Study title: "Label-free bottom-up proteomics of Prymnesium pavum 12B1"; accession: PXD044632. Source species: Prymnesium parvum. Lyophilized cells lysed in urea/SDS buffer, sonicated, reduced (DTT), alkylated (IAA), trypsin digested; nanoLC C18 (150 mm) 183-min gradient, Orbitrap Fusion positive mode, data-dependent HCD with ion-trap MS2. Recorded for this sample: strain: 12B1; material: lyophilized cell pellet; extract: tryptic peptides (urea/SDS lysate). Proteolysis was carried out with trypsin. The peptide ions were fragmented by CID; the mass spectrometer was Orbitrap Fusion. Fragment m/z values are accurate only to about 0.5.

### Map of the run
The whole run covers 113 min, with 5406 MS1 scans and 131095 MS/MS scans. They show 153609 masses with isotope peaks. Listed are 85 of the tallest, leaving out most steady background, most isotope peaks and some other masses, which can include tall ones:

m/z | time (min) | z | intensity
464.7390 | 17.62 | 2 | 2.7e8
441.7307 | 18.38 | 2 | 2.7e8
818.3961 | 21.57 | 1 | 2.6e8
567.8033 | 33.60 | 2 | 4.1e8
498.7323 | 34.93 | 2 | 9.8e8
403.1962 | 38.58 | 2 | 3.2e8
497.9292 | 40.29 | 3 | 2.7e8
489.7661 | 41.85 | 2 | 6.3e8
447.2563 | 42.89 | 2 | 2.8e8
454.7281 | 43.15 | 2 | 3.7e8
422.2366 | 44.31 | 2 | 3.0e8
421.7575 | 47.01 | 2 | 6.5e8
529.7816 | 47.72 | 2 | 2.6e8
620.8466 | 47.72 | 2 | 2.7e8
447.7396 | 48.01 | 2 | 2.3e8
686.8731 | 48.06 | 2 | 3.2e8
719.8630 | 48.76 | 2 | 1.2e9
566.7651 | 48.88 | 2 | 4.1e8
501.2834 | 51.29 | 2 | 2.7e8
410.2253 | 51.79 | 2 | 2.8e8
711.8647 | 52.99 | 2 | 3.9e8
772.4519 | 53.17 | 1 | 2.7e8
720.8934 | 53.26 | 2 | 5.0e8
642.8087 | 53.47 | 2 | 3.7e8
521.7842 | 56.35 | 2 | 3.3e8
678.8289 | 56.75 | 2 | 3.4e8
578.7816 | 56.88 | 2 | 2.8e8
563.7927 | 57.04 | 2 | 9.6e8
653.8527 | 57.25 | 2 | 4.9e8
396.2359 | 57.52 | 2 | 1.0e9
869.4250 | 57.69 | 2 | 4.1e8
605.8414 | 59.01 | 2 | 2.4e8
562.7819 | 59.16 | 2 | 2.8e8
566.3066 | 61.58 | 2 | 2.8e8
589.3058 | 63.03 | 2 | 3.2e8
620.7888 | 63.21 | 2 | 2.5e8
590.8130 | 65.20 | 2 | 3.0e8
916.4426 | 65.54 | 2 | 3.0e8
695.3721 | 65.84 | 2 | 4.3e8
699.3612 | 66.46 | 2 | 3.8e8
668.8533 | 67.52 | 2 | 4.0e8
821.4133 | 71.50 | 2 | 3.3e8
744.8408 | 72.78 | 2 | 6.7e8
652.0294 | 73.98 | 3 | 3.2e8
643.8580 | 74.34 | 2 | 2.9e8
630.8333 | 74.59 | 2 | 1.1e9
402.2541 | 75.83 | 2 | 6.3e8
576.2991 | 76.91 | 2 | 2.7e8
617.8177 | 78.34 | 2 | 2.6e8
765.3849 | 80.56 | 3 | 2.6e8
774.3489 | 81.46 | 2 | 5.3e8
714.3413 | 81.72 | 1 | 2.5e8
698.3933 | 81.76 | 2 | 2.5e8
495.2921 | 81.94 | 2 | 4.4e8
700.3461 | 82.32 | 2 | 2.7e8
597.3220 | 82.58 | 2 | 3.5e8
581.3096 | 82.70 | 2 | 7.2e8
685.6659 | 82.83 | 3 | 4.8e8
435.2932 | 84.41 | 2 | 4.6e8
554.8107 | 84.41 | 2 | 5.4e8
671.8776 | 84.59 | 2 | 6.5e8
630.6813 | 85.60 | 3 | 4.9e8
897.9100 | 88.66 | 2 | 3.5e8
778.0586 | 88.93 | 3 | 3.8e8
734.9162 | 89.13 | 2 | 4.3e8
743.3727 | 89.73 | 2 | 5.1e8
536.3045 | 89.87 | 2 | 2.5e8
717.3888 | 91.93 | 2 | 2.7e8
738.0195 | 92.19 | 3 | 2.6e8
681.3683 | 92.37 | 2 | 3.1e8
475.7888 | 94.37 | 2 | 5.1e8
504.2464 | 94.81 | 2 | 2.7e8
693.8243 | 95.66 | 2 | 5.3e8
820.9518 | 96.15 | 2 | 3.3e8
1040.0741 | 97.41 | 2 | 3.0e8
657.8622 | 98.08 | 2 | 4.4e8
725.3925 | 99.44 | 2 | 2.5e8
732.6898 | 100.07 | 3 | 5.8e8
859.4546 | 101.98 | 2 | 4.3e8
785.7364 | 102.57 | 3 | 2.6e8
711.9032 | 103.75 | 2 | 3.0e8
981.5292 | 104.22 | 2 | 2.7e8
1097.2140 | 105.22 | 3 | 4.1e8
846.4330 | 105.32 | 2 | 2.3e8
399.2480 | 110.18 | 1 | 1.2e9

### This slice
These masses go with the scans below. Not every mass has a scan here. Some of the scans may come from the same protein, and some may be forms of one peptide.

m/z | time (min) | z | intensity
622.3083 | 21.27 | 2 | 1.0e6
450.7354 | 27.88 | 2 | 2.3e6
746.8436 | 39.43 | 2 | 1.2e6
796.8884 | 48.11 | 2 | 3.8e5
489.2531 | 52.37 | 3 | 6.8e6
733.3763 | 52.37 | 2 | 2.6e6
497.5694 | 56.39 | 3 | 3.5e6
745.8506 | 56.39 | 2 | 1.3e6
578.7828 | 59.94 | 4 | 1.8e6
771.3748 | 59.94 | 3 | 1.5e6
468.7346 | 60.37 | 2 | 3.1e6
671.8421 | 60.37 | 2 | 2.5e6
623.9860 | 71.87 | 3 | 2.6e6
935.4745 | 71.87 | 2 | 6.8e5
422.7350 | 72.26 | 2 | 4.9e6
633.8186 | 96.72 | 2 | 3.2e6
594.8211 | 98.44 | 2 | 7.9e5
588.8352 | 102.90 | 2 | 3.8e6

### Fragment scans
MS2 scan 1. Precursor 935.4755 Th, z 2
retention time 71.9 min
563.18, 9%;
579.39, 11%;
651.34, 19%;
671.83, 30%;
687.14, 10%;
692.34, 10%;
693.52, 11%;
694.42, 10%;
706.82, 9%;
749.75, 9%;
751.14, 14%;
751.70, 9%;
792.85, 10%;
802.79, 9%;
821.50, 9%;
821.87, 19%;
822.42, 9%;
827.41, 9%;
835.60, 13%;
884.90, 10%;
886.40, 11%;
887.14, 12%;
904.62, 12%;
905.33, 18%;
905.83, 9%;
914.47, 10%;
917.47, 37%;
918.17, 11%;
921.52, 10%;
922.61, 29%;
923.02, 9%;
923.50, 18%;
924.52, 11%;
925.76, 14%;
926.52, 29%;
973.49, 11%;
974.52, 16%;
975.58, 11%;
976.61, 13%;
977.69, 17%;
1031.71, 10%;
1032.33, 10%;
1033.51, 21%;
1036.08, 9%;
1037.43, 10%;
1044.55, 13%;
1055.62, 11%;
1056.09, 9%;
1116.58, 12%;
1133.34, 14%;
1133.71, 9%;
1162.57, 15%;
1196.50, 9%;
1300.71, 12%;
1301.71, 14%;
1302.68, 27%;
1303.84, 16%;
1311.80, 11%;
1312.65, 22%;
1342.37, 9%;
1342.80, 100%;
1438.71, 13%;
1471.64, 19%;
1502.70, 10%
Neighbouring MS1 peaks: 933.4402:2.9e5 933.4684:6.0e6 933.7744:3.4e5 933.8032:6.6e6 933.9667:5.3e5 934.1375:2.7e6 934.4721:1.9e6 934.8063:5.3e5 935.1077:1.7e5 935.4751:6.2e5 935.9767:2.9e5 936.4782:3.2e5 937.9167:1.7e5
Assignment: GLDLEPENTQVKEELR
Reliability: 90%
Source protein: Uncharacterized protein (AB1Y20_005325, A0AB34J5M3)
Fragment assignments:
563.18, 9% ?;
579.39, 11% ?;
651.34, 19% ?;
671.83, 30% y11 2+;
687.14, 10% ?;
692.34, 10% ?;
693.52, 11% ?;
694.42, 10% ?;
706.82, 9% ?;
749.75, 9% ?;
751.14, 14% ?;
751.70, 9% ?;
792.85, 10% ?;
802.79, 9% ?;
821.50, 9% ?;
821.87, 19% ?;
822.42, 9% ?;
827.41, 9% ?;
835.60, 13% ?;
884.90, 10% ?;
886.40, 11% ?;
887.14, 12% ?;
904.62, 12% ?;
905.33, 18% ?;
905.83, 9% ?;
914.47, 10% ?;
917.47, 37% ?;
918.17, 11% ?;
921.52, 10% ?;
922.61, 29% ?;
923.02, 9% ?;
923.50, 18% ?;
924.52, 11% ?;
925.76, 14% ?;
926.52, 29% precursor-H2O 2+;
973.49, 11% ?;
974.52, 16% ?;
975.58, 11% ?;
976.61, 13% ?;
977.69, 17% ?;
1031.71, 10% ?;
1032.33, 10% ?;
1033.51, 21% ?;
1036.08, 9% ?;
1037.43, 10% ?;
1044.55, 13% ?;
1055.62, 11% ?;
1056.09, 9% ?;
1116.58, 12% y9;
1133.34, 14% ?;
1133.71, 9% ?;
1162.57, 15% ?;
1196.50, 9% b11;
1300.71, 12% ?;
1301.71, 14% ?;
1302.68, 27% ?;
1303.84, 16% ?;
1311.80, 11% ?;
1312.65, 22% ?;
1342.37, 9% ?;
1342.80, 100% y11;
1438.71, 13% ?;
1471.64, 19% y12;
1502.70, 10% ?

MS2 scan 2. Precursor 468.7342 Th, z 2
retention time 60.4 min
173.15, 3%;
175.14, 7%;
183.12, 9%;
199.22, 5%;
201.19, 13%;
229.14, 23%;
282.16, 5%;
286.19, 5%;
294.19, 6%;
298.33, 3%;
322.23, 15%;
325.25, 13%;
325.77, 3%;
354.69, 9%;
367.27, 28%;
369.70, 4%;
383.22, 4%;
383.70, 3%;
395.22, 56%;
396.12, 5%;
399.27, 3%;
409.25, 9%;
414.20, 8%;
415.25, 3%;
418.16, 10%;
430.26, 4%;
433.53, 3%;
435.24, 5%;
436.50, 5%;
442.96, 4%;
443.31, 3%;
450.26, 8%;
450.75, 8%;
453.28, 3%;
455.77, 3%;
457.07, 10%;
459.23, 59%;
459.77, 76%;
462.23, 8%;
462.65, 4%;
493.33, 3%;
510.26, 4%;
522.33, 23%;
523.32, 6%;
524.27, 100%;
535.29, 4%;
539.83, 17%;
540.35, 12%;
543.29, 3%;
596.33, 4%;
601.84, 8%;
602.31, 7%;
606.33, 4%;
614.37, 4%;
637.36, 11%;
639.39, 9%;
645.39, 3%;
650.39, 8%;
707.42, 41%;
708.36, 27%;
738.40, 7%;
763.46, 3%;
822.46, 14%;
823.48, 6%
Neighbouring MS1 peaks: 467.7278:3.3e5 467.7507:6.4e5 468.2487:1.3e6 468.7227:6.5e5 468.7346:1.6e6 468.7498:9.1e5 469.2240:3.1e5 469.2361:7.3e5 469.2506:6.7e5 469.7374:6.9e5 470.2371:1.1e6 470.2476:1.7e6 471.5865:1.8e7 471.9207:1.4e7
Assignment: EVAIDDFK
Reliability: 98%
Source protein: Uncharacterized protein (AB1Y20_005325, A0AB34J5M3)
Fragment assignments:
173.15, 3% ?;
175.14, 7% ?;
183.12, 9% ?;
199.22, 5% ?;
201.19, 13% a2;
229.14, 23% b2;
282.16, 5% b3-H2O;
286.19, 5% ?;
294.19, 6% y2;
298.33, 3% ?;
322.23, 15% ?;
325.25, 13% ?;
325.77, 3% ?;
354.69, 9% y6 2+;
367.27, 28% ?;
369.70, 4% ?;
383.22, 4% ?;
383.70, 3% ?;
395.22, 56% b4-H2O;
396.12, 5% b4-H2O iso1;
399.27, 3% ?;
409.25, 9% y3;
414.20, 8% ?;
415.25, 3% ?;
418.16, 10% ?;
430.26, 4% ?;
433.53, 3% ?;
435.24, 5% ?;
436.50, 5% ?;
442.96, 4% ?;
443.31, 3% ?;
450.26, 8% ?;
450.75, 8% ?;
453.28, 3% ?;
455.77, 3% ?;
457.07, 10% ?;
459.23, 59% ?;
459.77, 76% precursor-H2O 2+;
462.23, 8% ?;
462.65, 4% ?;
493.33, 3% ?;
510.26, 4% b5-H2O;
522.33, 23% ?;
523.32, 6% ?;
524.27, 100% y4;
535.29, 4% ?;
539.83, 17% ?;
540.35, 12% ?;
543.29, 3% ?;
596.33, 4% ?;
601.84, 8% ?;
602.31, 7% ?;
606.33, 4% ?;
614.37, 4% ?;
637.36, 11% y5;
639.39, 9% ?;
645.39, 3% ?;
650.39, 8% ?;
707.42, 41% ?;
708.36, 27% y6;
738.40, 7% ?;
763.46, 3% ?;
822.46, 14% ?;
823.48, 6% ?

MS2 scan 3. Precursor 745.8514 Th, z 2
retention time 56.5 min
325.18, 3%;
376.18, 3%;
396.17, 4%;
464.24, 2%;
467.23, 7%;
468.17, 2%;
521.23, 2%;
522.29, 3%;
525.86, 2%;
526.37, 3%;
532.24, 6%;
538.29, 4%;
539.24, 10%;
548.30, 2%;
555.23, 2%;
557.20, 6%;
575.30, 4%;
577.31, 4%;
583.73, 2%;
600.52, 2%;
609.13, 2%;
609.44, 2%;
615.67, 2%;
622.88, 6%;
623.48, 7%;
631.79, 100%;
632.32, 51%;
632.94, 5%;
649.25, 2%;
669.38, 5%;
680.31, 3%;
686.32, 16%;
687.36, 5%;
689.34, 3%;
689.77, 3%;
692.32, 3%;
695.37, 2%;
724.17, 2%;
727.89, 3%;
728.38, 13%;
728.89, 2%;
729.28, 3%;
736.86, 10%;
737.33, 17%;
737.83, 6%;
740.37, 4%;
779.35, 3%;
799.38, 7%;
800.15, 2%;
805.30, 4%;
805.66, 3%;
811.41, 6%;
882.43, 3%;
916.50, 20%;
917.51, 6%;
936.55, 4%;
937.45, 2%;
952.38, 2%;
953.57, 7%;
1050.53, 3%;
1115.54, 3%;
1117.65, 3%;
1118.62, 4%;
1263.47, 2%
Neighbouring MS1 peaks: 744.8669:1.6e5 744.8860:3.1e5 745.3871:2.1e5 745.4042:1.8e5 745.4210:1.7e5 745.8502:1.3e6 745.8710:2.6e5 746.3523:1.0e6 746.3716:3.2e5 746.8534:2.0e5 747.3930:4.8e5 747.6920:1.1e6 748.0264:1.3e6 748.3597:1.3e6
Assignment: LDPDNHIFYSNR
Reliability: 99%
Source protein: Uncharacterized protein (AB1Y20_005325, A0AB34J5M3)
Fragment assignments:
325.18, 3% ?;
376.18, 3% y3;
396.17, 4% ?;
464.24, 2% ?;
467.23, 7% ?;
468.17, 2% ?;
521.23, 2% y4-H2O;
522.29, 3% y4-NH3;
525.86, 2% ?;
526.37, 3% ?;
532.24, 6% ?;
538.29, 4% b5-NH3;
539.24, 10% y4;
548.30, 2% ?;
555.23, 2% b5;
557.20, 6% ?;
575.30, 4% ?;
577.31, 4% ?;
583.73, 2% ?;
600.52, 2% ?;
609.13, 2% ?;
609.44, 2% ?;
615.67, 2% ?;
622.88, 6% ?;
623.48, 7% ?;
631.79, 100% y10 2+;
632.32, 51% ?;
632.94, 5% ?;
649.25, 2% ?;
669.38, 5% y5-NH3;
680.31, 3% ?;
686.32, 16% y5;
687.36, 5% y5 iso1;
689.34, 3% y11 2+;
689.77, 3% ?;
692.32, 3% b6;
695.37, 2% ?;
724.17, 2% ?;
727.89, 3% ?;
728.38, 13% ?;
728.89, 2% ?;
729.28, 3% ?;
736.86, 10% precursor-H2O 2+;
737.33, 17% ?;
737.83, 6% ?;
740.37, 4% ?;
779.35, 3% ?;
799.38, 7% y6;
800.15, 2% ?;
805.30, 4% b7;
805.66, 3% ?;
811.41, 6% ?;
882.43, 3% ?;
916.50, 20% ?;
917.51, 6% ?;
936.55, 4% y7;
937.45, 2% y7 iso1;
952.38, 2% b8;
953.57, 7% ?;
1050.53, 3% y8;
1115.54, 3% b9;
1117.65, 3% ?;
1118.62, 4% ?;
1263.47, 2% ?

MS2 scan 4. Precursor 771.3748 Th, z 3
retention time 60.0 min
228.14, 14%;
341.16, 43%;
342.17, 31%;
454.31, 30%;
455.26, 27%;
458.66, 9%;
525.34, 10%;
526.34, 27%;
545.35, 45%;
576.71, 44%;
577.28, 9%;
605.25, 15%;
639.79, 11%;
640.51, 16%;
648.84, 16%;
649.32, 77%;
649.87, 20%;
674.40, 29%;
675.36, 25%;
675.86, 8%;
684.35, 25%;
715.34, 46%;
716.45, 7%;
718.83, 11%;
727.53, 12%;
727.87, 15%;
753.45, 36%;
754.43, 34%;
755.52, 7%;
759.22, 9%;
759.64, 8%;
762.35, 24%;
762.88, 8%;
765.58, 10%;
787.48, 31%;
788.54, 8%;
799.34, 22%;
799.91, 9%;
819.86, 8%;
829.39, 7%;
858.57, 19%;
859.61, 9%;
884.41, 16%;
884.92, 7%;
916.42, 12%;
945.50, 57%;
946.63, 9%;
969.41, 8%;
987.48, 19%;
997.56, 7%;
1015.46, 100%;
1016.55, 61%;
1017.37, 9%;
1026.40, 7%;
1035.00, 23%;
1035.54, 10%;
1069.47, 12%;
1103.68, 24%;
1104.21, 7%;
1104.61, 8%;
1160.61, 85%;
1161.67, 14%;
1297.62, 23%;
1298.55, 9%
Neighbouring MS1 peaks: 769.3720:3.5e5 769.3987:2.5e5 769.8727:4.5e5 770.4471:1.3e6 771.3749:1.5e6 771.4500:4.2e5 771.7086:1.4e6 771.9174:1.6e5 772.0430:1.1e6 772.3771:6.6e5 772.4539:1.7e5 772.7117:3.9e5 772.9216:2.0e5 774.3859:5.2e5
Assignment: SRPTTGDNSVHGSASALEGLAER
Reliability: 99%
Source protein: Uncharacterized protein (AB1Y20_005325, A0AB34J5M3)
Fragment assignments:
228.14, 14% ?;
341.16, 43% b3;
342.17, 31% ?;
454.31, 30% ?;
455.26, 27% ?;
458.66, 9% b9 2+;
525.34, 10% b5-H2O;
526.34, 27% b5-NH3;
545.35, 45% y5;
576.71, 44% b11 2+;
577.28, 9% ?;
605.25, 15% b12 2+;
639.79, 11% b13-H2O 2+;
640.51, 16% ?;
648.84, 16% b13 2+;
649.32, 77% ?;
649.87, 20% ?;
674.40, 29% y6;
675.36, 25% ?;
675.86, 8% ?;
684.35, 25% b14 2+;
715.34, 46% b7;
716.45, 7% b7 iso1;
718.83, 11% b15-H2O 2+;
727.53, 12% ?;
727.87, 15% b15 2+;
753.45, 36% ?;
754.43, 34% ?;
755.52, 7% ?;
759.22, 9% ?;
759.64, 8% ?;
762.35, 24% ?;
762.88, 8% ?;
765.58, 10% precursor-H2O 3+;
787.48, 31% y7;
788.54, 8% y7 iso1;
799.34, 22% y16 2+;
799.91, 9% ?;
819.86, 8% b17 2+;
829.39, 7% b8;
858.57, 19% y8;
859.61, 9% y8 iso1;
884.41, 16% b18 2+;
884.92, 7% ?;
916.42, 12% b9;
945.50, 57% y9;
946.63, 9% y9 iso1;
969.41, 8% b20 2+;
987.48, 19% a10;
997.56, 7% b10-H2O;
1015.46, 100% b10;
1016.55, 61% y10;
1017.37, 9% y10 iso1;
1026.40, 7% ?;
1035.00, 23% y21 2+;
1035.54, 10% ?;
1069.47, 12% b22 2+;
1103.68, 24% y11;
1104.21, 7% y22-H2O 2+;
1104.61, 8% ?;
1160.61, 85% y12;
1161.67, 14% y12 iso1;
1297.62, 23% y13;
1298.55, 9% y13 iso1

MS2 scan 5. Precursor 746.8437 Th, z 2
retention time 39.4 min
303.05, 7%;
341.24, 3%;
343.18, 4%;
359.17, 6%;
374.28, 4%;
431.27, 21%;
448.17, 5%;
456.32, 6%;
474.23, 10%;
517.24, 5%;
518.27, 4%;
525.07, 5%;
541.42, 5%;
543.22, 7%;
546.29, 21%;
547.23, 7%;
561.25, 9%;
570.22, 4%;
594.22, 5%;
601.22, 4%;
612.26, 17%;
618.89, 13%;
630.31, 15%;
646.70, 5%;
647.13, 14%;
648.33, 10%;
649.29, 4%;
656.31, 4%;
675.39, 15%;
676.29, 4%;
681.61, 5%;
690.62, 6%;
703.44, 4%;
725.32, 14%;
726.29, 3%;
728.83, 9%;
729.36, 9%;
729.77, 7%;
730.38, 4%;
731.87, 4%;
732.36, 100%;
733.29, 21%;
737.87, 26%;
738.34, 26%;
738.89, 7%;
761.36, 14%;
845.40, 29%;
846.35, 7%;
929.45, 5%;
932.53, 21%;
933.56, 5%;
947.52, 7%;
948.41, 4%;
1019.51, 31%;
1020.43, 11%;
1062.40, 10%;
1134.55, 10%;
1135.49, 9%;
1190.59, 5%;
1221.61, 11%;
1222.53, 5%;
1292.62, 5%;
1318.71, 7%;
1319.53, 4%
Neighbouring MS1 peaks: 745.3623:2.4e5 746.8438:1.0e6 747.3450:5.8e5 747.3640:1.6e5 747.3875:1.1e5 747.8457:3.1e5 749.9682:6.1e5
Assignment: ISASDSSLGEDGAQR
Reliability: 99%
Source protein: Adenylate kinase (AB1Y20_020634, A0AB34JXS7)
Fragment assignments:
303.05, 7% ?;
341.24, 3% b4-H2O;
343.18, 4% ?;
359.17, 6% b4;
374.28, 4% y3;
431.27, 21% y4;
448.17, 5% ?;
456.32, 6% b5-H2O;
474.23, 10% b5;
517.24, 5% ?;
518.27, 4% ?;
525.07, 5% ?;
541.42, 5% ?;
543.22, 7% b6-H2O;
546.29, 21% y5;
547.23, 7% y5 iso1;
561.25, 9% b6;
570.22, 4% ?;
594.22, 5% ?;
601.22, 4% ?;
612.26, 17% ?;
618.89, 13% ?;
630.31, 15% b7-H2O;
646.70, 5% ?;
647.13, 14% y13 2+;
648.33, 10% b7;
649.29, 4% b7 iso1;
656.31, 4% ?;
675.39, 15% y6;
676.29, 4% y6 iso1;
681.61, 5% ?;
690.62, 6% ?;
703.44, 4% ?;
725.32, 14% ?;
726.29, 3% ?;
728.83, 9% ?;
729.36, 9% ?;
729.77, 7% ?;
730.38, 4% ?;
731.87, 4% ?;
732.36, 100% y7;
733.29, 21% y7 iso1;
737.87, 26% precursor-H2O 2+;
738.34, 26% ?;
738.89, 7% ?;
761.36, 14% b8;
845.40, 29% y8;
846.35, 7% y8 iso1;
929.45, 5% b10-H2O;
932.53, 21% y9;
933.56, 5% y9 iso1;
947.52, 7% b10;
948.41, 4% b10 iso1;
1019.51, 31% y10;
1020.43, 11% y10 iso1;
1062.40, 10% b11;
1134.55, 10% y11;
1135.49, 9% y11 iso1;
1190.59, 5% b13;
1221.61, 11% y12;
1222.53, 5% y12 iso1;
1292.62, 5% y13;
1318.71, 7% b14;
1319.53, 4% b14 iso1

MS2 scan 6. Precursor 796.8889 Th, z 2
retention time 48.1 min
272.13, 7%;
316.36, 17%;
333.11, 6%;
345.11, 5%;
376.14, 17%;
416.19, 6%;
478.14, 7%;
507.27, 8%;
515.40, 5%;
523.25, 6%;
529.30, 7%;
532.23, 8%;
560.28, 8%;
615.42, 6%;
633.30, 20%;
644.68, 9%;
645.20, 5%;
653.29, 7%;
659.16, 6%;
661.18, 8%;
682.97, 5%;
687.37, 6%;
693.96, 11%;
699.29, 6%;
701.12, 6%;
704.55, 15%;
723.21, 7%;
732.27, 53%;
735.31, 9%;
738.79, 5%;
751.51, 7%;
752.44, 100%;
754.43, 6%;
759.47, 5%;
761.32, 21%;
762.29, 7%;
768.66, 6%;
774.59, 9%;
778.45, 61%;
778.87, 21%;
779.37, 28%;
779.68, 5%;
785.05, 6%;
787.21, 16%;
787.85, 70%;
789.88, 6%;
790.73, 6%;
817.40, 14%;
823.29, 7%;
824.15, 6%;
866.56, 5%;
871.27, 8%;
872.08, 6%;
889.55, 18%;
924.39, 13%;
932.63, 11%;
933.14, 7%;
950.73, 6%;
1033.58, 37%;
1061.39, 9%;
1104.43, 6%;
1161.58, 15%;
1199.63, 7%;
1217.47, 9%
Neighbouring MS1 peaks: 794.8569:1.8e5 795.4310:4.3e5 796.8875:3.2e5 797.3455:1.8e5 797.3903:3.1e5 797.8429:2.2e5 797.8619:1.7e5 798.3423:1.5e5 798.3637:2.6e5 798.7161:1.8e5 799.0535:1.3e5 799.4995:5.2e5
Assignment: STDQGATDLATGVTQK
Reliability: 99%
Source protein: Procollagen-proline 4-dioxygenase (AB1Y20_004292, A0AB34IW97)
Fragment assignments:
272.13, 7% ?;
316.36, 17% ?;
333.11, 6% ?;
345.11, 5% ?;
376.14, 17% y3;
416.19, 6% ?;
478.14, 7% ?;
507.27, 8% ?;
515.40, 5% ?;
523.25, 6% ?;
529.30, 7% ?;
532.23, 8% ?;
560.28, 8% b6;
615.42, 6% ?;
633.30, 20% y6;
644.68, 9% ?;
645.20, 5% ?;
653.29, 7% ?;
659.16, 6% ?;
661.18, 8% b7;
682.97, 5% ?;
687.37, 6% y7-NH3;
693.96, 11% y14-H2O 2+;
699.29, 6% ?;
701.12, 6% ?;
704.55, 15% y7;
723.21, 7% ?;
732.27, 53% ?;
735.31, 9% ?;
738.79, 5% ?;
751.51, 7% ?;
752.44, 100% ?;
754.43, 6% ?;
759.47, 5% ?;
761.32, 21% ?;
762.29, 7% ?;
768.66, 6% ?;
774.59, 9% ?;
778.45, 61% ?;
778.87, 21% ?;
779.37, 28% ?;
779.68, 5% ?;
785.05, 6% ?;
787.21, 16% ?;
787.85, 70% precursor-H2O 2+;
789.88, 6% ?;
790.73, 6% ?;
817.40, 14% y8;
823.29, 7% ?;
824.15, 6% ?;
866.56, 5% ?;
871.27, 8% b9-H2O;
872.08, 6% ?;
889.55, 18% ?;
924.39, 13% ?;
932.63, 11% y9;
933.14, 7% ?;
950.73, 6% ?;
1033.58, 37% y10;
1061.39, 9% b11;
1104.43, 6% ?;
1161.58, 15% y12;
1199.63, 7% b13-H2O;
1217.47, 9% b13

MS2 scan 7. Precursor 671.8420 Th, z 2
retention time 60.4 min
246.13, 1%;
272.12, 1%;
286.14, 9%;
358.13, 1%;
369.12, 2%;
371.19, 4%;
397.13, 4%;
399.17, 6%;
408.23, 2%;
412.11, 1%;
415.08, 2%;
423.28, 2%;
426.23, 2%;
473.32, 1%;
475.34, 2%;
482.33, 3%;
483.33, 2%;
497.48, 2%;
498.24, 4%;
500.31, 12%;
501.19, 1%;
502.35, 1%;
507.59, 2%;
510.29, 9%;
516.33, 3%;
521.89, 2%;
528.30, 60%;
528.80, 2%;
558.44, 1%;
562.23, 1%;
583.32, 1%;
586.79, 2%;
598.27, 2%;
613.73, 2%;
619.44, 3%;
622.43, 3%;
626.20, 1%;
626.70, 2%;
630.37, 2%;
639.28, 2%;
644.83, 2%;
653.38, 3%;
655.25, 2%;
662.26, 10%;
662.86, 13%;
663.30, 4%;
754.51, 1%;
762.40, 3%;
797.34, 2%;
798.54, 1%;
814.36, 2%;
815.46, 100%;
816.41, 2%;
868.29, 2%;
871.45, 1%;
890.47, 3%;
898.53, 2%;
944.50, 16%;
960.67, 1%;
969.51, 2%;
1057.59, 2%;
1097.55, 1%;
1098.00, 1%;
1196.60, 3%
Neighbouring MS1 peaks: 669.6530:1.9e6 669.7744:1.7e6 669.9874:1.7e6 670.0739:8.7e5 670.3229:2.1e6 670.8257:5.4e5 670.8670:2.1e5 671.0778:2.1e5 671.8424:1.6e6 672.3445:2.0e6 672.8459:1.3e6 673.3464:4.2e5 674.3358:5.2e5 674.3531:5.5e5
Against scan 1, the neutral mass is about 527.27 Da lighter. Recurring here: that scan's b11. Moved by the same mass: that scan's y11 to 815.46 (y7 here), y12 to 944.50 (y8 here).
Assignment: GLDLEPENTQVK
Reliability: 99%
Source protein: Uncharacterized protein (AB1Y20_005325, A0AB34J5M3)
Fragment assignments:
246.13, 1% ?;
272.12, 1% ?;
286.14, 9% b3;
358.13, 1% ?;
369.12, 2% ?;
371.19, 4% a4;
397.13, 4% ?;
399.17, 6% b4;
408.23, 2% ?;
412.11, 1% ?;
415.08, 2% ?;
423.28, 2% ?;
426.23, 2% ?;
473.32, 1% ?;
475.34, 2% y4;
482.33, 3% ?;
483.33, 2% ?;
497.48, 2% ?;
498.24, 4% ?;
500.31, 12% a5;
501.19, 1% ?;
502.35, 1% ?;
507.59, 2% ?;
510.29, 9% b5-H2O;
516.33, 3% ?;
521.89, 2% ?;
528.30, 60% b5;
528.80, 2% ?;
558.44, 1% ?;
562.23, 1% ?;
583.32, 1% ?;
586.79, 2% y10 2+;
598.27, 2% ?;
613.73, 2% ?;
619.44, 3% ?;
622.43, 3% ?;
626.20, 1% ?;
626.70, 2% ?;
630.37, 2% ?;
639.28, 2% ?;
644.83, 2% ?;
653.38, 3% ?;
655.25, 2% ?;
662.26, 10% ?;
662.86, 13% precursor-H2O 2+;
663.30, 4% ?;
754.51, 1% ?;
762.40, 3% ?;
797.34, 2% y7-H2O;
798.54, 1% ?;
814.36, 2% ?;
815.46, 100% y7;
816.41, 2% y7 iso1;
868.29, 2% b8;
871.45, 1% ?;
890.47, 3% ?;
898.53, 2% ?;
944.50, 16% y8;
960.67, 1% ?;
969.51, 2% b9;
1057.59, 2% y9;
1097.55, 1% ?;
1098.00, 1% ?;
1196.60, 3% b11

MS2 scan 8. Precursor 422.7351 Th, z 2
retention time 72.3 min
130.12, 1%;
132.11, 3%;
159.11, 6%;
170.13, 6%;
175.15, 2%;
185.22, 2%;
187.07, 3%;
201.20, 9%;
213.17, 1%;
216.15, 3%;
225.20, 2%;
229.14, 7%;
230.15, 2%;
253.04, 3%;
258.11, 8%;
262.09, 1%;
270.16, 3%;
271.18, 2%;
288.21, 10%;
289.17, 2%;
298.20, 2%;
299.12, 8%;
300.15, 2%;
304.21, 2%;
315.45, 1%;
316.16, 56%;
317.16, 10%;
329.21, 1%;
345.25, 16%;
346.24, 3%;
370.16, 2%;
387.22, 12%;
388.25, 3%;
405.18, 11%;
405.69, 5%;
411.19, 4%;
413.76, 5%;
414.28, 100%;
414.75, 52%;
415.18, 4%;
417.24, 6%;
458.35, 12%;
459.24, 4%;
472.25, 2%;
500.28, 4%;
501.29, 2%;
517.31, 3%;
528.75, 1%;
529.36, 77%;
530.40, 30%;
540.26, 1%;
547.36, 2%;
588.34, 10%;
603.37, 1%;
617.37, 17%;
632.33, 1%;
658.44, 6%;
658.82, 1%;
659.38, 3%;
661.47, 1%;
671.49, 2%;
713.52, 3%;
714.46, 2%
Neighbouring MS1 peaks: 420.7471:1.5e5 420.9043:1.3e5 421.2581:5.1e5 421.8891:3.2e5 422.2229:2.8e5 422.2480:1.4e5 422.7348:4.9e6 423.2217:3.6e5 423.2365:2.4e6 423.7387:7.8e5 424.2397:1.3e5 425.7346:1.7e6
Assignment: WEALGLR
Reliability: 99%
Source protein: Uncharacterized protein (AB1Y20_005325, A0AB34J5M3)
Fragment assignments:
130.12, 1% ?;
132.11, 3% ?;
159.11, 6% ?;
170.13, 6% ?;
175.15, 2% y1;
185.22, 2% ?;
187.07, 3% ?;
201.20, 9% ?;
213.17, 1% ?;
216.15, 3% ?;
225.20, 2% ?;
229.14, 7% ?;
230.15, 2% ?;
253.04, 3% ?;
258.11, 8% ?;
262.09, 1% ?;
270.16, 3% ?;
271.18, 2% ?;
288.21, 10% y2 or a2;
289.17, 2% ?;
298.20, 2% ?;
299.12, 8% ?;
300.15, 2% ?;
304.21, 2% ?;
315.45, 1% ?;
316.16, 56% b2;
317.16, 10% ?;
329.21, 1% ?;
345.25, 16% y3;
346.24, 3% ?;
370.16, 2% ?;
387.22, 12% b3;
388.25, 3% b3 iso1;
405.18, 11% ?;
405.69, 5% ?;
411.19, 4% ?;
413.76, 5% precursor-H2O 2+;
414.28, 100% ?;
414.75, 52% ?;
415.18, 4% ?;
417.24, 6% ?;
458.35, 12% y4;
459.24, 4% y4 iso1;
472.25, 2% a4;
500.28, 4% b4;
501.29, 2% b4 iso1;
517.31, 3% ?;
528.75, 1% ?;
529.36, 77% y5;
530.40, 30% y5 iso1;
540.26, 1% ?;
547.36, 2% ?;
588.34, 10% ?;
603.37, 1% ?;
617.37, 17% ?;
632.33, 1% ?;
658.44, 6% y6;
658.82, 1% ?;
659.38, 3% ?;
661.47, 1% ?;
671.49, 2% ?;
713.52, 3% ?;
714.46, 2% ?

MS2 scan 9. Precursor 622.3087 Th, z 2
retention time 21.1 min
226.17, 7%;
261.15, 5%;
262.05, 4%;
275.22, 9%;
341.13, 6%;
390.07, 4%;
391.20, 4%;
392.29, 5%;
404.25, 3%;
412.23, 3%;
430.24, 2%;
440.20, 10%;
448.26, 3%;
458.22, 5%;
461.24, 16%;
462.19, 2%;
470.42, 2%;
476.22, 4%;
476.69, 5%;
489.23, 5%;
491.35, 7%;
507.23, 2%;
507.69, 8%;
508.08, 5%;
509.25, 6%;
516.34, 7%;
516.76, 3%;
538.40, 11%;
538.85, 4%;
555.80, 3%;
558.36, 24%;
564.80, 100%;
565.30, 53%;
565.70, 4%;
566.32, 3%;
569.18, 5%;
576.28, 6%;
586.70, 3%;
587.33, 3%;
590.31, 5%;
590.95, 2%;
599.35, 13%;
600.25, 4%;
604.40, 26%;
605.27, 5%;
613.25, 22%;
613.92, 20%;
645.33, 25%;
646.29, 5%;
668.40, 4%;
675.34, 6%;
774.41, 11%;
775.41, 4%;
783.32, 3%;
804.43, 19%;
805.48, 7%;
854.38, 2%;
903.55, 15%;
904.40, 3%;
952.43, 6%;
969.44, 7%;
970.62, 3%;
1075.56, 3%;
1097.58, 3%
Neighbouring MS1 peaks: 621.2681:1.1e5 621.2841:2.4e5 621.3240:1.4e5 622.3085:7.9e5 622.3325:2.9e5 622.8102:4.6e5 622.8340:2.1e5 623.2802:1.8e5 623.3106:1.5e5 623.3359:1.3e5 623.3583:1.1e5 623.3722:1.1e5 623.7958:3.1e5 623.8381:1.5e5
Assignment: DPQVEVDGEKK
Reliability: 99%
Source protein: Uncharacterized protein (AB1Y20_005325, A0AB34J5M3)
Fragment assignments:
226.17, 7% ?;
261.15, 5% ?;
262.05, 4% ?;
275.22, 9% y2;
341.13, 6% b3;
390.07, 4% ?;
391.20, 4% ?;
392.29, 5% ?;
404.25, 3% y3;
412.23, 3% a4;
430.24, 2% ?;
440.20, 10% b4;
448.26, 3% ?;
458.22, 5% ?;
461.24, 16% y4;
462.19, 2% y4 iso1;
470.42, 2% ?;
476.22, 4% ?;
476.69, 5% ?;
489.23, 5% ?;
491.35, 7% ?;
507.23, 2% ?;
507.69, 8% ?;
508.08, 5% ?;
509.25, 6% ?;
516.34, 7% ?;
516.76, 3% ?;
538.40, 11% ?;
538.85, 4% ?;
555.80, 3% ?;
558.36, 24% y5-H2O;
564.80, 100% y10 2+;
565.30, 53% ?;
565.70, 4% ?;
566.32, 3% ?;
569.18, 5% b5;
576.28, 6% y5;
586.70, 3% ?;
587.33, 3% ?;
590.31, 5% ?;
590.95, 2% ?;
599.35, 13% ?;
600.25, 4% ?;
604.40, 26% ?;
605.27, 5% ?;
613.25, 22% precursor-H2O 2+;
613.92, 20% ?;
645.33, 25% ?;
646.29, 5% ?;
668.40, 4% b6;
675.34, 6% y6;
774.41, 11% ?;
775.41, 4% ?;
783.32, 3% b7;
804.43, 19% y7;
805.48, 7% y7 iso1;
854.38, 2% ?;
903.55, 15% y8;
904.40, 3% y8 iso1;
952.43, 6% b9-NH3;
969.44, 7% b9;
970.62, 3% b9 iso1;
1075.56, 3% ?;
1097.58, 3% b10

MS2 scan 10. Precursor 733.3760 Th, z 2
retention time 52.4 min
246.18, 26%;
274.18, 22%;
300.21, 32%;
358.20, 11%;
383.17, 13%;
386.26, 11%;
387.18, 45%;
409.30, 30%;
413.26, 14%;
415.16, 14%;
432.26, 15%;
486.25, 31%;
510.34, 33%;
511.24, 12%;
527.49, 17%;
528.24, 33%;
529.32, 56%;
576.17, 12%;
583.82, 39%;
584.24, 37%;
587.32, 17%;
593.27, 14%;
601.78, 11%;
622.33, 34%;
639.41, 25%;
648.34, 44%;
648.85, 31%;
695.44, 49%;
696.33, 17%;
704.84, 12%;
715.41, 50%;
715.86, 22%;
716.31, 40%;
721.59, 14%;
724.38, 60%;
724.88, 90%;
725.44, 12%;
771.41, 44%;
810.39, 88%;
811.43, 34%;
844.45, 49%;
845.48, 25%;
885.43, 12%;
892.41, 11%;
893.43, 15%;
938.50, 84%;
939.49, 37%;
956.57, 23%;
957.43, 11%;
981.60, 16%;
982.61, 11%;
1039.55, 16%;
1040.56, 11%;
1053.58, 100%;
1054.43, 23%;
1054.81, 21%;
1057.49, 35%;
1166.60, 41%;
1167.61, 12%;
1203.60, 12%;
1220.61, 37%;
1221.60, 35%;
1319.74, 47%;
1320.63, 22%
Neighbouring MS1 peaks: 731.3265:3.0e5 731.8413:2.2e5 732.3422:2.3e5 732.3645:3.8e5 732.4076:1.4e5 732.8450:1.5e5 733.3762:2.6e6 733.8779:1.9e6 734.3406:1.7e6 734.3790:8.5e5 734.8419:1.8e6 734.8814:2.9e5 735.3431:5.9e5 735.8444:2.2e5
Assignment: GLELDKDNATYVK
Reliability: 99%
Source protein: Uncharacterized protein (AB1Y20_005325, A0AB34J5M3)
Fragment assignments:
246.18, 26% y2;
274.18, 22% ?;
300.21, 32% b3;
358.20, 11% ?;
383.17, 13% ?;
386.26, 11% b7 2+;
387.18, 45% ?;
409.30, 30% y3;
413.26, 14% b4;
415.16, 14% ?;
432.26, 15% ?;
486.25, 31% ?;
510.34, 33% y4;
511.24, 12% y4 iso1;
527.49, 17% y9 2+;
528.24, 33% b5;
529.32, 56% b10 2+;
576.17, 12% ?;
583.82, 39% y10 2+;
584.24, 37% ?;
587.32, 17% ?;
593.27, 14% ?;
601.78, 11% ?;
622.33, 34% ?;
639.41, 25% b6-NH3 or y11-H2O 2+;
648.34, 44% y11 2+;
648.85, 31% ?;
695.44, 49% y6;
696.33, 17% y6 iso1;
704.84, 12% y12 2+;
715.41, 50% ?;
715.86, 22% ?;
716.31, 40% ?;
721.59, 14% ?;
724.38, 60% precursor-H2O 2+;
724.88, 90% ?;
725.44, 12% ?;
771.41, 44% b7;
810.39, 88% y7;
811.43, 34% y7 iso1;
844.45, 49% ?;
845.48, 25% ?;
885.43, 12% b8;
892.41, 11% ?;
893.43, 15% ?;
938.50, 84% y8;
939.49, 37% y8 iso1;
956.57, 23% b9;
957.43, 11% b9 iso1;
981.60, 16% ?;
982.61, 11% ?;
1039.55, 16% b10-H2O;
1040.56, 11% b10-H2O iso1;
1053.58, 100% y9;
1054.43, 23% y9 iso1;
1054.81, 21% ?;
1057.49, 35% b10;
1166.60, 41% y10;
1167.61, 12% y10 iso1;
1203.60, 12% b11-NH3;
1220.61, 37% b11;
1221.60, 35% b11 iso1;
1319.74, 47% b12;
1320.63, 22% b12 iso1

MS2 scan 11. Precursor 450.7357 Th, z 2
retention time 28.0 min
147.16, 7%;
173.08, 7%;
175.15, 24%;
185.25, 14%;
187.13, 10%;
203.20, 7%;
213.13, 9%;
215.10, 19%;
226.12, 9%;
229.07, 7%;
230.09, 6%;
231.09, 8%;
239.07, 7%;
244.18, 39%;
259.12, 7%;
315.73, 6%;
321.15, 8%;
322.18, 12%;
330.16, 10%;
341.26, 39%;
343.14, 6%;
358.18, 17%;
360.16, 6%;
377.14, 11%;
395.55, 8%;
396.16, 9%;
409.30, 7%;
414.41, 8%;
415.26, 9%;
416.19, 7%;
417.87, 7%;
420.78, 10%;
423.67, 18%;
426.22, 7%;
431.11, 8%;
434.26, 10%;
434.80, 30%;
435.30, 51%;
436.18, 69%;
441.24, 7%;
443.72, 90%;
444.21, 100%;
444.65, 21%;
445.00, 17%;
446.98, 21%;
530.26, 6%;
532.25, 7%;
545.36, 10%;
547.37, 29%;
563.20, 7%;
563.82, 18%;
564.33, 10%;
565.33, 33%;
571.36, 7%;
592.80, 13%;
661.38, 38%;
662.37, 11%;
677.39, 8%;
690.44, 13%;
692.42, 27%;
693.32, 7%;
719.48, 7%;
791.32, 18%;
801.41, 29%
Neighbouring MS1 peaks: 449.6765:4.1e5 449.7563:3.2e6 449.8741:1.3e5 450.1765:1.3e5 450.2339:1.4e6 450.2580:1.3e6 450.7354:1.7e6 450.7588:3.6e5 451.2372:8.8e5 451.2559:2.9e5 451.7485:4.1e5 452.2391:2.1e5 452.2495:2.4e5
Assignment: not identified

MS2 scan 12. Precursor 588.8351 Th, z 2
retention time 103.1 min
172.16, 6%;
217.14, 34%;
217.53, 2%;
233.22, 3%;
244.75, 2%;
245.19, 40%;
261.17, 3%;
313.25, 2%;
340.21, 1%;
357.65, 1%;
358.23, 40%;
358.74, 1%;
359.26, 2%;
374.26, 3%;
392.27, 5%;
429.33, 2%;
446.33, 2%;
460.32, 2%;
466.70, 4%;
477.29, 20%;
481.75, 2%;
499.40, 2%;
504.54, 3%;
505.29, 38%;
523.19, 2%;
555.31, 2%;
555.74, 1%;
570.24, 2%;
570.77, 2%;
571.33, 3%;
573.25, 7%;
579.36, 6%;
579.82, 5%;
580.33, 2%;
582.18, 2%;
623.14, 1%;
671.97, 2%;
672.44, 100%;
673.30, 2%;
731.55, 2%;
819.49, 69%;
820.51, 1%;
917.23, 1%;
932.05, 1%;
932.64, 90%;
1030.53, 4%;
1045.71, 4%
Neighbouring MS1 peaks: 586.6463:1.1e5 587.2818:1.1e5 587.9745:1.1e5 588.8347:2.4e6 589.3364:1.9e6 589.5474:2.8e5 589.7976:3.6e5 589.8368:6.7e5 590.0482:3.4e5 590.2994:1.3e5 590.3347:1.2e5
Assignment: MLLFPESVIK
Reliability: 99%
Source protein: Uncharacterized protein (AB1Y20_005325, A0AB34J5M3)
Fragment assignments:
172.16, 6% ?;
217.14, 34% a2;
217.53, 2% ?;
233.22, 3% ?;
244.75, 2% ?;
245.19, 40% b2;
261.17, 3% ?;
313.25, 2% ?;
340.21, 1% ?;
357.65, 1% ?;
358.23, 40% b3;
358.74, 1% ?;
359.26, 2% ?;
374.26, 3% ?;
392.27, 5% ?;
429.33, 2% ?;
446.33, 2% y4;
460.32, 2% ?;
466.70, 4% y8 2+;
477.29, 20% a4;
481.75, 2% ?;
499.40, 2% ?;
504.54, 3% ?;
505.29, 38% b4;
523.19, 2% ?;
555.31, 2% ?;
555.74, 1% ?;
570.24, 2% ?;
570.77, 2% ?;
571.33, 3% ?;
573.25, 7% ?;
579.36, 6% ?;
579.82, 5% precursor-H2O 2+;
580.33, 2% ?;
582.18, 2% ?;
623.14, 1% ?;
671.97, 2% ?;
672.44, 100% y6;
673.30, 2% y6 iso1;
731.55, 2% ?;
819.49, 69% y7;
820.51, 1% y7 iso1;
917.23, 1% ?;
932.05, 1% ?;
932.64, 90% y8;
1030.53, 4% b9;
1045.71, 4% y9

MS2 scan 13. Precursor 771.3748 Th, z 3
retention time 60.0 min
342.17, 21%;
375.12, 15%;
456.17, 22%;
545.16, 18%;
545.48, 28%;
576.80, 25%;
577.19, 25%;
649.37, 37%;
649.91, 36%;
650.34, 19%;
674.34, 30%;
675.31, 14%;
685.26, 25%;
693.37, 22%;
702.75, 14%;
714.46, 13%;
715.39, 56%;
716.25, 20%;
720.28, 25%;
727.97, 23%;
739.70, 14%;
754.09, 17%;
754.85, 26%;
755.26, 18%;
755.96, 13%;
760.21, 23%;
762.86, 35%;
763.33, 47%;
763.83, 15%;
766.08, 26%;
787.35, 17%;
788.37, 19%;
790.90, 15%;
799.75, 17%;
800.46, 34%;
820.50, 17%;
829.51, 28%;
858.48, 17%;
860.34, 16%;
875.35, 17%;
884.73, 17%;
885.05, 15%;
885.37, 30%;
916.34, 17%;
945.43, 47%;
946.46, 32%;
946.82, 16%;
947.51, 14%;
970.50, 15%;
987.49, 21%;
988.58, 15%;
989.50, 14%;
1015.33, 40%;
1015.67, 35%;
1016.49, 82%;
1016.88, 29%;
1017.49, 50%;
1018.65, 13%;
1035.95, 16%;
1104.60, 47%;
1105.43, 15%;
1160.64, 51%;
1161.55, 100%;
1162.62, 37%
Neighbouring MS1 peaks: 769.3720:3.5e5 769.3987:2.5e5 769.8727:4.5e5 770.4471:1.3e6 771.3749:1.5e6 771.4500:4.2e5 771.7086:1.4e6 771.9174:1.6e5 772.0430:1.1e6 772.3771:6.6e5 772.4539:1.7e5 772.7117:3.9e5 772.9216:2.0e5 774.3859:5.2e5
The same precursor as scan 4 and at about the same time. Recurring here: scan 4's y5, y6, y7, y8, y9, y10, y12 and y16 2+.
Assignment: SRPTTGDNSVHGSASALEGLAER
Reliability: 99%
Source protein: Uncharacterized protein (AB1Y20_005325, A0AB34J5M3)
Fragment assignments:
342.17, 21% ?;
375.12, 15% y3;
456.17, 22% ?;
545.16, 18% ?;
545.48, 28% y5;
576.80, 25% b11 2+;
577.19, 25% ?;
649.37, 37% ?;
649.91, 36% ?;
650.34, 19% ?;
674.34, 30% y6;
675.31, 14% y6 iso1;
685.26, 25% ?;
693.37, 22% ?;
702.75, 14% ?;
714.46, 13% ?;
715.39, 56% b7;
716.25, 20% b7 iso1;
720.28, 25% ?;
727.97, 23% b15 2+;
739.70, 14% ?;
754.09, 17% ?;
754.85, 26% ?;
755.26, 18% ?;
755.96, 13% ?;
760.21, 23% ?;
762.86, 35% ?;
763.33, 47% b16 2+;
763.83, 15% ?;
766.08, 26% ?;
787.35, 17% y7;
788.37, 19% ?;
790.90, 15% ?;
799.75, 17% y16 2+;
800.46, 34% ?;
820.50, 17% ?;
829.51, 28% b8;
858.48, 17% y8;
860.34, 16% ?;
875.35, 17% ?;
884.73, 17% b18 2+;
885.05, 15% ?;
885.37, 30% y18 2+;
916.34, 17% b9;
945.43, 47% y9;
946.46, 32% y9 iso1;
946.82, 16% ?;
947.51, 14% ?;
970.50, 15% ?;
987.49, 21% ?;
988.58, 15% ?;
989.50, 14% ?;
1015.33, 40% b10;
1015.67, 35% ?;
1016.49, 82% y10;
1016.88, 29% ?;
1017.49, 50% ?;
1018.65, 13% ?;
1035.95, 16% ?;
1104.60, 47% ?;
1105.43, 15% ?;
1160.64, 51% y12;
1161.55, 100% ?;
1162.62, 37% ?

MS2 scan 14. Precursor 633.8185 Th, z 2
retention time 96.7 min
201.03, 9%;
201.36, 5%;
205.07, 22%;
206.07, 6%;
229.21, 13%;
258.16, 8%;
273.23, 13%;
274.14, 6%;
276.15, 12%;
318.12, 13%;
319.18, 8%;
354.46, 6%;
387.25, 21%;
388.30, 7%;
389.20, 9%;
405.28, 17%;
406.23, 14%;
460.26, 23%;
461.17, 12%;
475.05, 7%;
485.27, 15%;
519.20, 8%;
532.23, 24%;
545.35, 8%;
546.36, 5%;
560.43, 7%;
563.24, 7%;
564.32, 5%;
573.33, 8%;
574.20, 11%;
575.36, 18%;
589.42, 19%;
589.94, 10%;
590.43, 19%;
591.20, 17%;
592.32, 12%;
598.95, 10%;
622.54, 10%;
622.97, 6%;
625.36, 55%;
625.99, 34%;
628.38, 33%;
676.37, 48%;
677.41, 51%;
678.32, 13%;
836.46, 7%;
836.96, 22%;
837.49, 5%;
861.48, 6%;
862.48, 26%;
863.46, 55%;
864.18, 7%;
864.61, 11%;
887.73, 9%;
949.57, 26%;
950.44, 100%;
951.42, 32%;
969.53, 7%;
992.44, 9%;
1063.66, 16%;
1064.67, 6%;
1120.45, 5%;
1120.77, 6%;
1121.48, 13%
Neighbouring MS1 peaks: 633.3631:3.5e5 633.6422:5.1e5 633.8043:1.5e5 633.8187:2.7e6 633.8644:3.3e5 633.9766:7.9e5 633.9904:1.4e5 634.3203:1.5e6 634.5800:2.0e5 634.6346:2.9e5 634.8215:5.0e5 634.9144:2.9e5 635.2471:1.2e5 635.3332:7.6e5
Assignment: FGLSWSEALEK
Reliability: 99%
Source protein: Uncharacterized protein (AB1Y20_005325, A0AB34J5M3)
Fragment assignments:
201.03, 9% ?;
201.36, 5% ?;
205.07, 22% b2;
206.07, 6% ?;
229.21, 13% ?;
258.16, 8% y2-H2O;
273.23, 13% ?;
274.14, 6% ?;
276.15, 12% y2;
318.12, 13% b3;
319.18, 8% ?;
354.46, 6% ?;
387.25, 21% b4-H2O;
388.30, 7% b4-H2O iso1;
389.20, 9% y3;
405.28, 17% b4;
406.23, 14% ?;
460.26, 23% y4;
461.17, 12% ?;
475.05, 7% ?;
485.27, 15% ?;
519.20, 8% ?;
532.23, 24% ?;
545.35, 8% ?;
546.36, 5% ?;
560.43, 7% y10 2+;
563.24, 7% a5;
564.32, 5% ?;
573.33, 8% b5-H2O;
574.20, 11% ?;
575.36, 18% ?;
589.42, 19% y5;
589.94, 10% ?;
590.43, 19% ?;
591.20, 17% ?;
592.32, 12% ?;
598.95, 10% ?;
622.54, 10% ?;
622.97, 6% ?;
625.36, 55% ?;
625.99, 34% ?;
628.38, 33% ?;
676.37, 48% y6;
677.41, 51% ?;
678.32, 13% ?;
836.46, 7% ?;
836.96, 22% ?;
837.49, 5% ?;
861.48, 6% ?;
862.48, 26% y7;
863.46, 55% ?;
864.18, 7% ?;
864.61, 11% ?;
887.73, 9% ?;
949.57, 26% y8;
950.44, 100% ?;
951.42, 32% ?;
969.53, 7% ?;
992.44, 9% ?;
1063.66, 16% ?;
1064.67, 6% ?;
1120.45, 5% b10;
1120.77, 6% ?;
1121.48, 13% ?

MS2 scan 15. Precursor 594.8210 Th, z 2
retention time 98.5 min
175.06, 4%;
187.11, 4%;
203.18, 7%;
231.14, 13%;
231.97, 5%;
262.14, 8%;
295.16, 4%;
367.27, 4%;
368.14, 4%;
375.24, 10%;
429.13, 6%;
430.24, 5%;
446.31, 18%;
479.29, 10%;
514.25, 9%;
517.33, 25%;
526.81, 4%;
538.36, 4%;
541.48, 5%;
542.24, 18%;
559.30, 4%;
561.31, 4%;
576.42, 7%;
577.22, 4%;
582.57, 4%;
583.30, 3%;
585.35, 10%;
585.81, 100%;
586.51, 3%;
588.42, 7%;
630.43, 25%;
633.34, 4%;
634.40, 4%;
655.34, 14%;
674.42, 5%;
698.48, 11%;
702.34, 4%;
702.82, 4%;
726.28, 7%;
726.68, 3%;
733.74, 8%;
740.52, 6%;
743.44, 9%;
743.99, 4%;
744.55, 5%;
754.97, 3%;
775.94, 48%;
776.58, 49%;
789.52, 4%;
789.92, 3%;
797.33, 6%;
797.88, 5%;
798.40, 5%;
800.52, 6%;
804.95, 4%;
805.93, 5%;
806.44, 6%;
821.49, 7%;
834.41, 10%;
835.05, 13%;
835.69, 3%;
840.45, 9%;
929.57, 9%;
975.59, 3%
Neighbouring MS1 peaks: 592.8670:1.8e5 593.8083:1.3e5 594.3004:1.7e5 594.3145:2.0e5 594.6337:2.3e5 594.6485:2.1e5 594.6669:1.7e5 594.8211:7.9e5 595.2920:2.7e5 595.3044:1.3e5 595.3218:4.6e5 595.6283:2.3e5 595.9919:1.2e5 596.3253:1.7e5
Assignment: QMEGLLAALSR
Reliability: 99%
Source protein: Adenylate kinase (AB1Y20_020634, A0AB34JXS7)
Fragment assignments:
175.06, 4% y1;
187.11, 4% ?;
203.18, 7% ?;
231.14, 13% ?;
231.97, 5% ?;
262.14, 8% y2;
295.16, 4% ?;
367.27, 4% ?;
368.14, 4% ?;
375.24, 10% y3;
429.13, 6% b4-NH3;
430.24, 5% ?;
446.31, 18% y4;
479.29, 10% ?;
514.25, 9% ?;
517.33, 25% y5;
526.81, 4% ?;
538.36, 4% ?;
541.48, 5% ?;
542.24, 18% b5-NH3;
559.30, 4% b5;
561.31, 4% ?;
576.42, 7% ?;
577.22, 4% ?;
582.57, 4% ?;
583.30, 3% ?;
585.35, 10% ?;
585.81, 100% precursor-H2O 2+;
586.51, 3% ?;
588.42, 7% ?;
630.43, 25% y6;
633.34, 4% ?;
634.40, 4% ?;
655.34, 14% b6-NH3;
674.42, 5% ?;
698.48, 11% ?;
702.34, 4% ?;
702.82, 4% ?;
726.28, 7% b7-NH3;
726.68, 3% ?;
733.74, 8% ?;
740.52, 6% ?;
743.44, 9% b7 or y7;
743.99, 4% ?;
744.55, 5% ?;
754.97, 3% ?;
775.94, 48% ?;
776.58, 49% ?;
789.52, 4% ?;
789.92, 3% ?;
797.33, 6% b8-NH3;
797.88, 5% ?;
798.40, 5% ?;
800.52, 6% y8;
804.95, 4% ?;
805.93, 5% ?;
806.44, 6% ?;
821.49, 7% ?;
834.41, 10% ?;
835.05, 13% ?;
835.69, 3% ?;
840.45, 9% ?;
929.57, 9% y9;
975.59, 3% ?

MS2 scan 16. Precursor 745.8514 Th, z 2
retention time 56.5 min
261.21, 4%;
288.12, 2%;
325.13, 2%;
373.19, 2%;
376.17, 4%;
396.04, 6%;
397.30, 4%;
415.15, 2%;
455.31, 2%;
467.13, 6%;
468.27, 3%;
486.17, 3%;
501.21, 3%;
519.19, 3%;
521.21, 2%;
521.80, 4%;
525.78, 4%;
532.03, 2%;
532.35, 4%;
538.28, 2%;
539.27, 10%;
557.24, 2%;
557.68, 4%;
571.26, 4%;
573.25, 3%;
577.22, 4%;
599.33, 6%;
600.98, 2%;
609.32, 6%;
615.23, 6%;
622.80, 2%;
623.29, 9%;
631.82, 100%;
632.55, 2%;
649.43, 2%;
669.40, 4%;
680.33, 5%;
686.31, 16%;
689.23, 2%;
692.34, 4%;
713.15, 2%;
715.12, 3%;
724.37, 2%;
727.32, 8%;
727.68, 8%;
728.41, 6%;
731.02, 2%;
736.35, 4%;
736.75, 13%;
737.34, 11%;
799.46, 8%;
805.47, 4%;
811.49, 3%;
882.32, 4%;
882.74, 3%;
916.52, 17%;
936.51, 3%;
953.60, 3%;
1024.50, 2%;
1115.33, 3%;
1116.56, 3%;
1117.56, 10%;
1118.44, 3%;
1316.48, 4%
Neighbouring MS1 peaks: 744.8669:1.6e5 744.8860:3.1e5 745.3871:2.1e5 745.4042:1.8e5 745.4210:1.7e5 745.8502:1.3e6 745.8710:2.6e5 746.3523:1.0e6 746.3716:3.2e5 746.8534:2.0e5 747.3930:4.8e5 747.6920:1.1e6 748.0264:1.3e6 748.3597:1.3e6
The same precursor as scan 3 and at about the same time. The peaks in common include that scan's b6, b7, y3, y4, y5, y6, y7 and y10 2+.
Assignment: LDPDNHIFYSNR
Reliability: 99%
Source protein: Uncharacterized protein (AB1Y20_005325, A0AB34J5M3)
Fragment assignments:
261.21, 4% ?;
288.12, 2% ?;
325.13, 2% ?;
373.19, 2% ?;
376.17, 4% y3;
396.04, 6% ?;
397.30, 4% ?;
415.15, 2% ?;
455.31, 2% ?;
467.13, 6% ?;
468.27, 3% ?;
486.17, 3% ?;
501.21, 3% ?;
519.19, 3% ?;
521.21, 2% y4-H2O;
521.80, 4% ?;
525.78, 4% y8 2+;
532.03, 2% ?;
532.35, 4% ?;
538.28, 2% b5-NH3;
539.27, 10% y4;
557.24, 2% ?;
557.68, 4% ?;
571.26, 4% ?;
573.25, 3% ?;
577.22, 4% ?;
599.33, 6% ?;
600.98, 2% ?;
609.32, 6% ?;
615.23, 6% ?;
622.80, 2% ?;
623.29, 9% y10-H2O 2+ or y10-NH3 2+;
631.82, 100% y10 2+;
632.55, 2% ?;
649.43, 2% ?;
669.40, 4% ?;
680.33, 5% ?;
686.31, 16% y5;
689.23, 2% ?;
692.34, 4% b6;
713.15, 2% ?;
715.12, 3% ?;
724.37, 2% ?;
727.32, 8% ?;
727.68, 8% ?;
728.41, 6% ?;
731.02, 2% ?;
736.35, 4% ?;
736.75, 13% precursor-H2O 2+;
737.34, 11% ?;
799.46, 8% y6;
805.47, 4% b7;
811.49, 3% ?;
882.32, 4% ?;
882.74, 3% ?;
916.52, 17% ?;
936.51, 3% y7;
953.60, 3% ?;
1024.50, 2% ?;
1115.33, 3% ?;
1116.56, 3% ?;
1117.56, 10% ?;
1118.44, 3% ?;
1316.48, 4% ?

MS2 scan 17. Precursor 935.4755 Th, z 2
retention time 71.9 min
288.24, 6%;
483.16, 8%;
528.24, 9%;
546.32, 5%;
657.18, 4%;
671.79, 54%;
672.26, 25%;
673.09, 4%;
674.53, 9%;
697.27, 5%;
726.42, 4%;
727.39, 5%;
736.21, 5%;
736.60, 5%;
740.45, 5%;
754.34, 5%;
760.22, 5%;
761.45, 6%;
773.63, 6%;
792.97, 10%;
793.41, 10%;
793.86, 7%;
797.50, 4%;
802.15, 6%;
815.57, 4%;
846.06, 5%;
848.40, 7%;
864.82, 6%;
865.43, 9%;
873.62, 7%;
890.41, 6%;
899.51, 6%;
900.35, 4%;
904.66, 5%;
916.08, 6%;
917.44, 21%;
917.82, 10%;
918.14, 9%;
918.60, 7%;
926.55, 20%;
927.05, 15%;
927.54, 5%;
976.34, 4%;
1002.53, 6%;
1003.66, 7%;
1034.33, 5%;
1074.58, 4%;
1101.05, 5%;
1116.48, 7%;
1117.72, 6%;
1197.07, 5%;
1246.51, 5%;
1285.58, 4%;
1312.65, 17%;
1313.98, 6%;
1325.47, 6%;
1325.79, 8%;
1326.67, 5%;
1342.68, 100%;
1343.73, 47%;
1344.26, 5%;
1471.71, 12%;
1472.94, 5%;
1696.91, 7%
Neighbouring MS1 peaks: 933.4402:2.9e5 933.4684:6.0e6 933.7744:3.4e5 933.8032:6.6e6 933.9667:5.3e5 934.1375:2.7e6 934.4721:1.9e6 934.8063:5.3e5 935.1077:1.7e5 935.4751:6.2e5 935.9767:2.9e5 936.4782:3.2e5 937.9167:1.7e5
Same precursor as scan 1 and at about the same time. Shared peaks include scan 1's y9, y11, y11 2+ and y12.
Assignment: GLDLEPENTQVKEELR
Reliability: 99%
Source protein: Uncharacterized protein (AB1Y20_005325, A0AB34J5M3)
Fragment assignments:
288.24, 6% y2;
483.16, 8% ?;
528.24, 9% b5;
546.32, 5% y4;
657.18, 4% ?;
671.79, 54% y11 2+;
672.26, 25% ?;
673.09, 4% ?;
674.53, 9% y5;
697.27, 5% ?;
726.42, 4% a7;
727.39, 5% ?;
736.21, 5% ?;
736.60, 5% ?;
740.45, 5% ?;
754.34, 5% b7;
760.22, 5% ?;
761.45, 6% ?;
773.63, 6% ?;
792.97, 10% ?;
793.41, 10% y13 2+;
793.86, 7% ?;
797.50, 4% ?;
802.15, 6% ?;
815.57, 4% ?;
846.06, 5% ?;
848.40, 7% ?;
864.82, 6% ?;
865.43, 9% ?;
873.62, 7% ?;
890.41, 6% ?;
899.51, 6% ?;
900.35, 4% ?;
904.66, 5% ?;
916.08, 6% ?;
917.44, 21% ?;
917.82, 10% ?;
918.14, 9% ?;
918.60, 7% ?;
926.55, 20% precursor-H2O 2+;
927.05, 15% ?;
927.54, 5% ?;
976.34, 4% ?;
1002.53, 6% y8;
1003.66, 7% ?;
1034.33, 5% ?;
1074.58, 4% ?;
1101.05, 5% ?;
1116.48, 7% y9;
1117.72, 6% ?;
1197.07, 5% ?;
1246.51, 5% ?;
1285.58, 4% ?;
1312.65, 17% ?;
1313.98, 6% ?;
1325.47, 6% ?;
1325.79, 8% ?;
1326.67, 5% ?;
1342.68, 100% y11;
1343.73, 47% y11 iso1;
1344.26, 5% ?;
1471.71, 12% y12;
1472.94, 5% ?;
1696.91, 7% ?

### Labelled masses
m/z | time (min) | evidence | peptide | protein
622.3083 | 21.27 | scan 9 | DPQVEVDGEKK | Uncharacterized protein (A0AB34J5M3)
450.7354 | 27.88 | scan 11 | unknown | -
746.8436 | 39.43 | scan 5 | ISASDSSLGEDGAQR | Adenylate kinase (A0AB34JXS7)
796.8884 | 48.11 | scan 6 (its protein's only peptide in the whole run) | STDQGATDLATGVTQK | Procollagen-proline 4-dioxygenase (A0AB34IW97) (rests on one peptide)
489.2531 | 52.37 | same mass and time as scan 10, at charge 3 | GLELDKDNATYVK | Uncharacterized protein (A0AB34J5M3)
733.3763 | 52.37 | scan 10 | GLELDKDNATYVK | Uncharacterized protein (A0AB34J5M3)
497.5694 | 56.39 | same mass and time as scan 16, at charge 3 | LDPDNHIFYSNR | Uncharacterized protein (A0AB34J5M3)
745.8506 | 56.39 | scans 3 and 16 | LDPDNHIFYSNR | Uncharacterized protein (A0AB34J5M3)
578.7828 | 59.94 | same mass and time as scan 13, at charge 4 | SRPTTGDNSVHGSASALEGLAER | Uncharacterized protein (A0AB34J5M3)
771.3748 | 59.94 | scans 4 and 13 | SRPTTGDNSVHGSASALEGLAER | Uncharacterized protein (A0AB34J5M3)
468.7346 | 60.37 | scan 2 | EVAIDDFK | Uncharacterized protein (A0AB34J5M3)
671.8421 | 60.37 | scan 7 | GLDLEPENTQVK | Uncharacterized protein (A0AB34J5M3)
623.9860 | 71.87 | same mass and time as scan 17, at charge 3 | GLDLEPENTQVKEELR | Uncharacterized protein (A0AB34J5M3)
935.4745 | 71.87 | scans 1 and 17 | GLDLEPENTQVKEELR | Uncharacterized protein (A0AB34J5M3)
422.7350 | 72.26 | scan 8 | WEALGLR | Uncharacterized protein (A0AB34J5M3)
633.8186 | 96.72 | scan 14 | FGLSWSEALEK | Uncharacterized protein (A0AB34J5M3)
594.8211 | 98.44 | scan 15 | QMEGLLAALSR | Adenylate kinase (A0AB34JXS7)
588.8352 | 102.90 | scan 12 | MLLFPESVIK | Uncharacterized protein (A0AB34J5M3)

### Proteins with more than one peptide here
- Scans 1, 2, 3, 4, 7, 8, 9, 10, 12, 13, 14, 16 and 17: 10 peptides of Uncharacterized protein (AB1Y20_005325, A0AB34J5M3). These scans cover residues 126-155, 188-198, 313-323, 413-422, 430-437, 579-590, 644-656 and 770-785 of its 919 residues.
- Scans 5 and 15: 2 peptides of Adenylate kinase (AB1Y20_020634, A0AB34JXS7). These scans cover residues 171-185 and 193-203 of its 434 residues.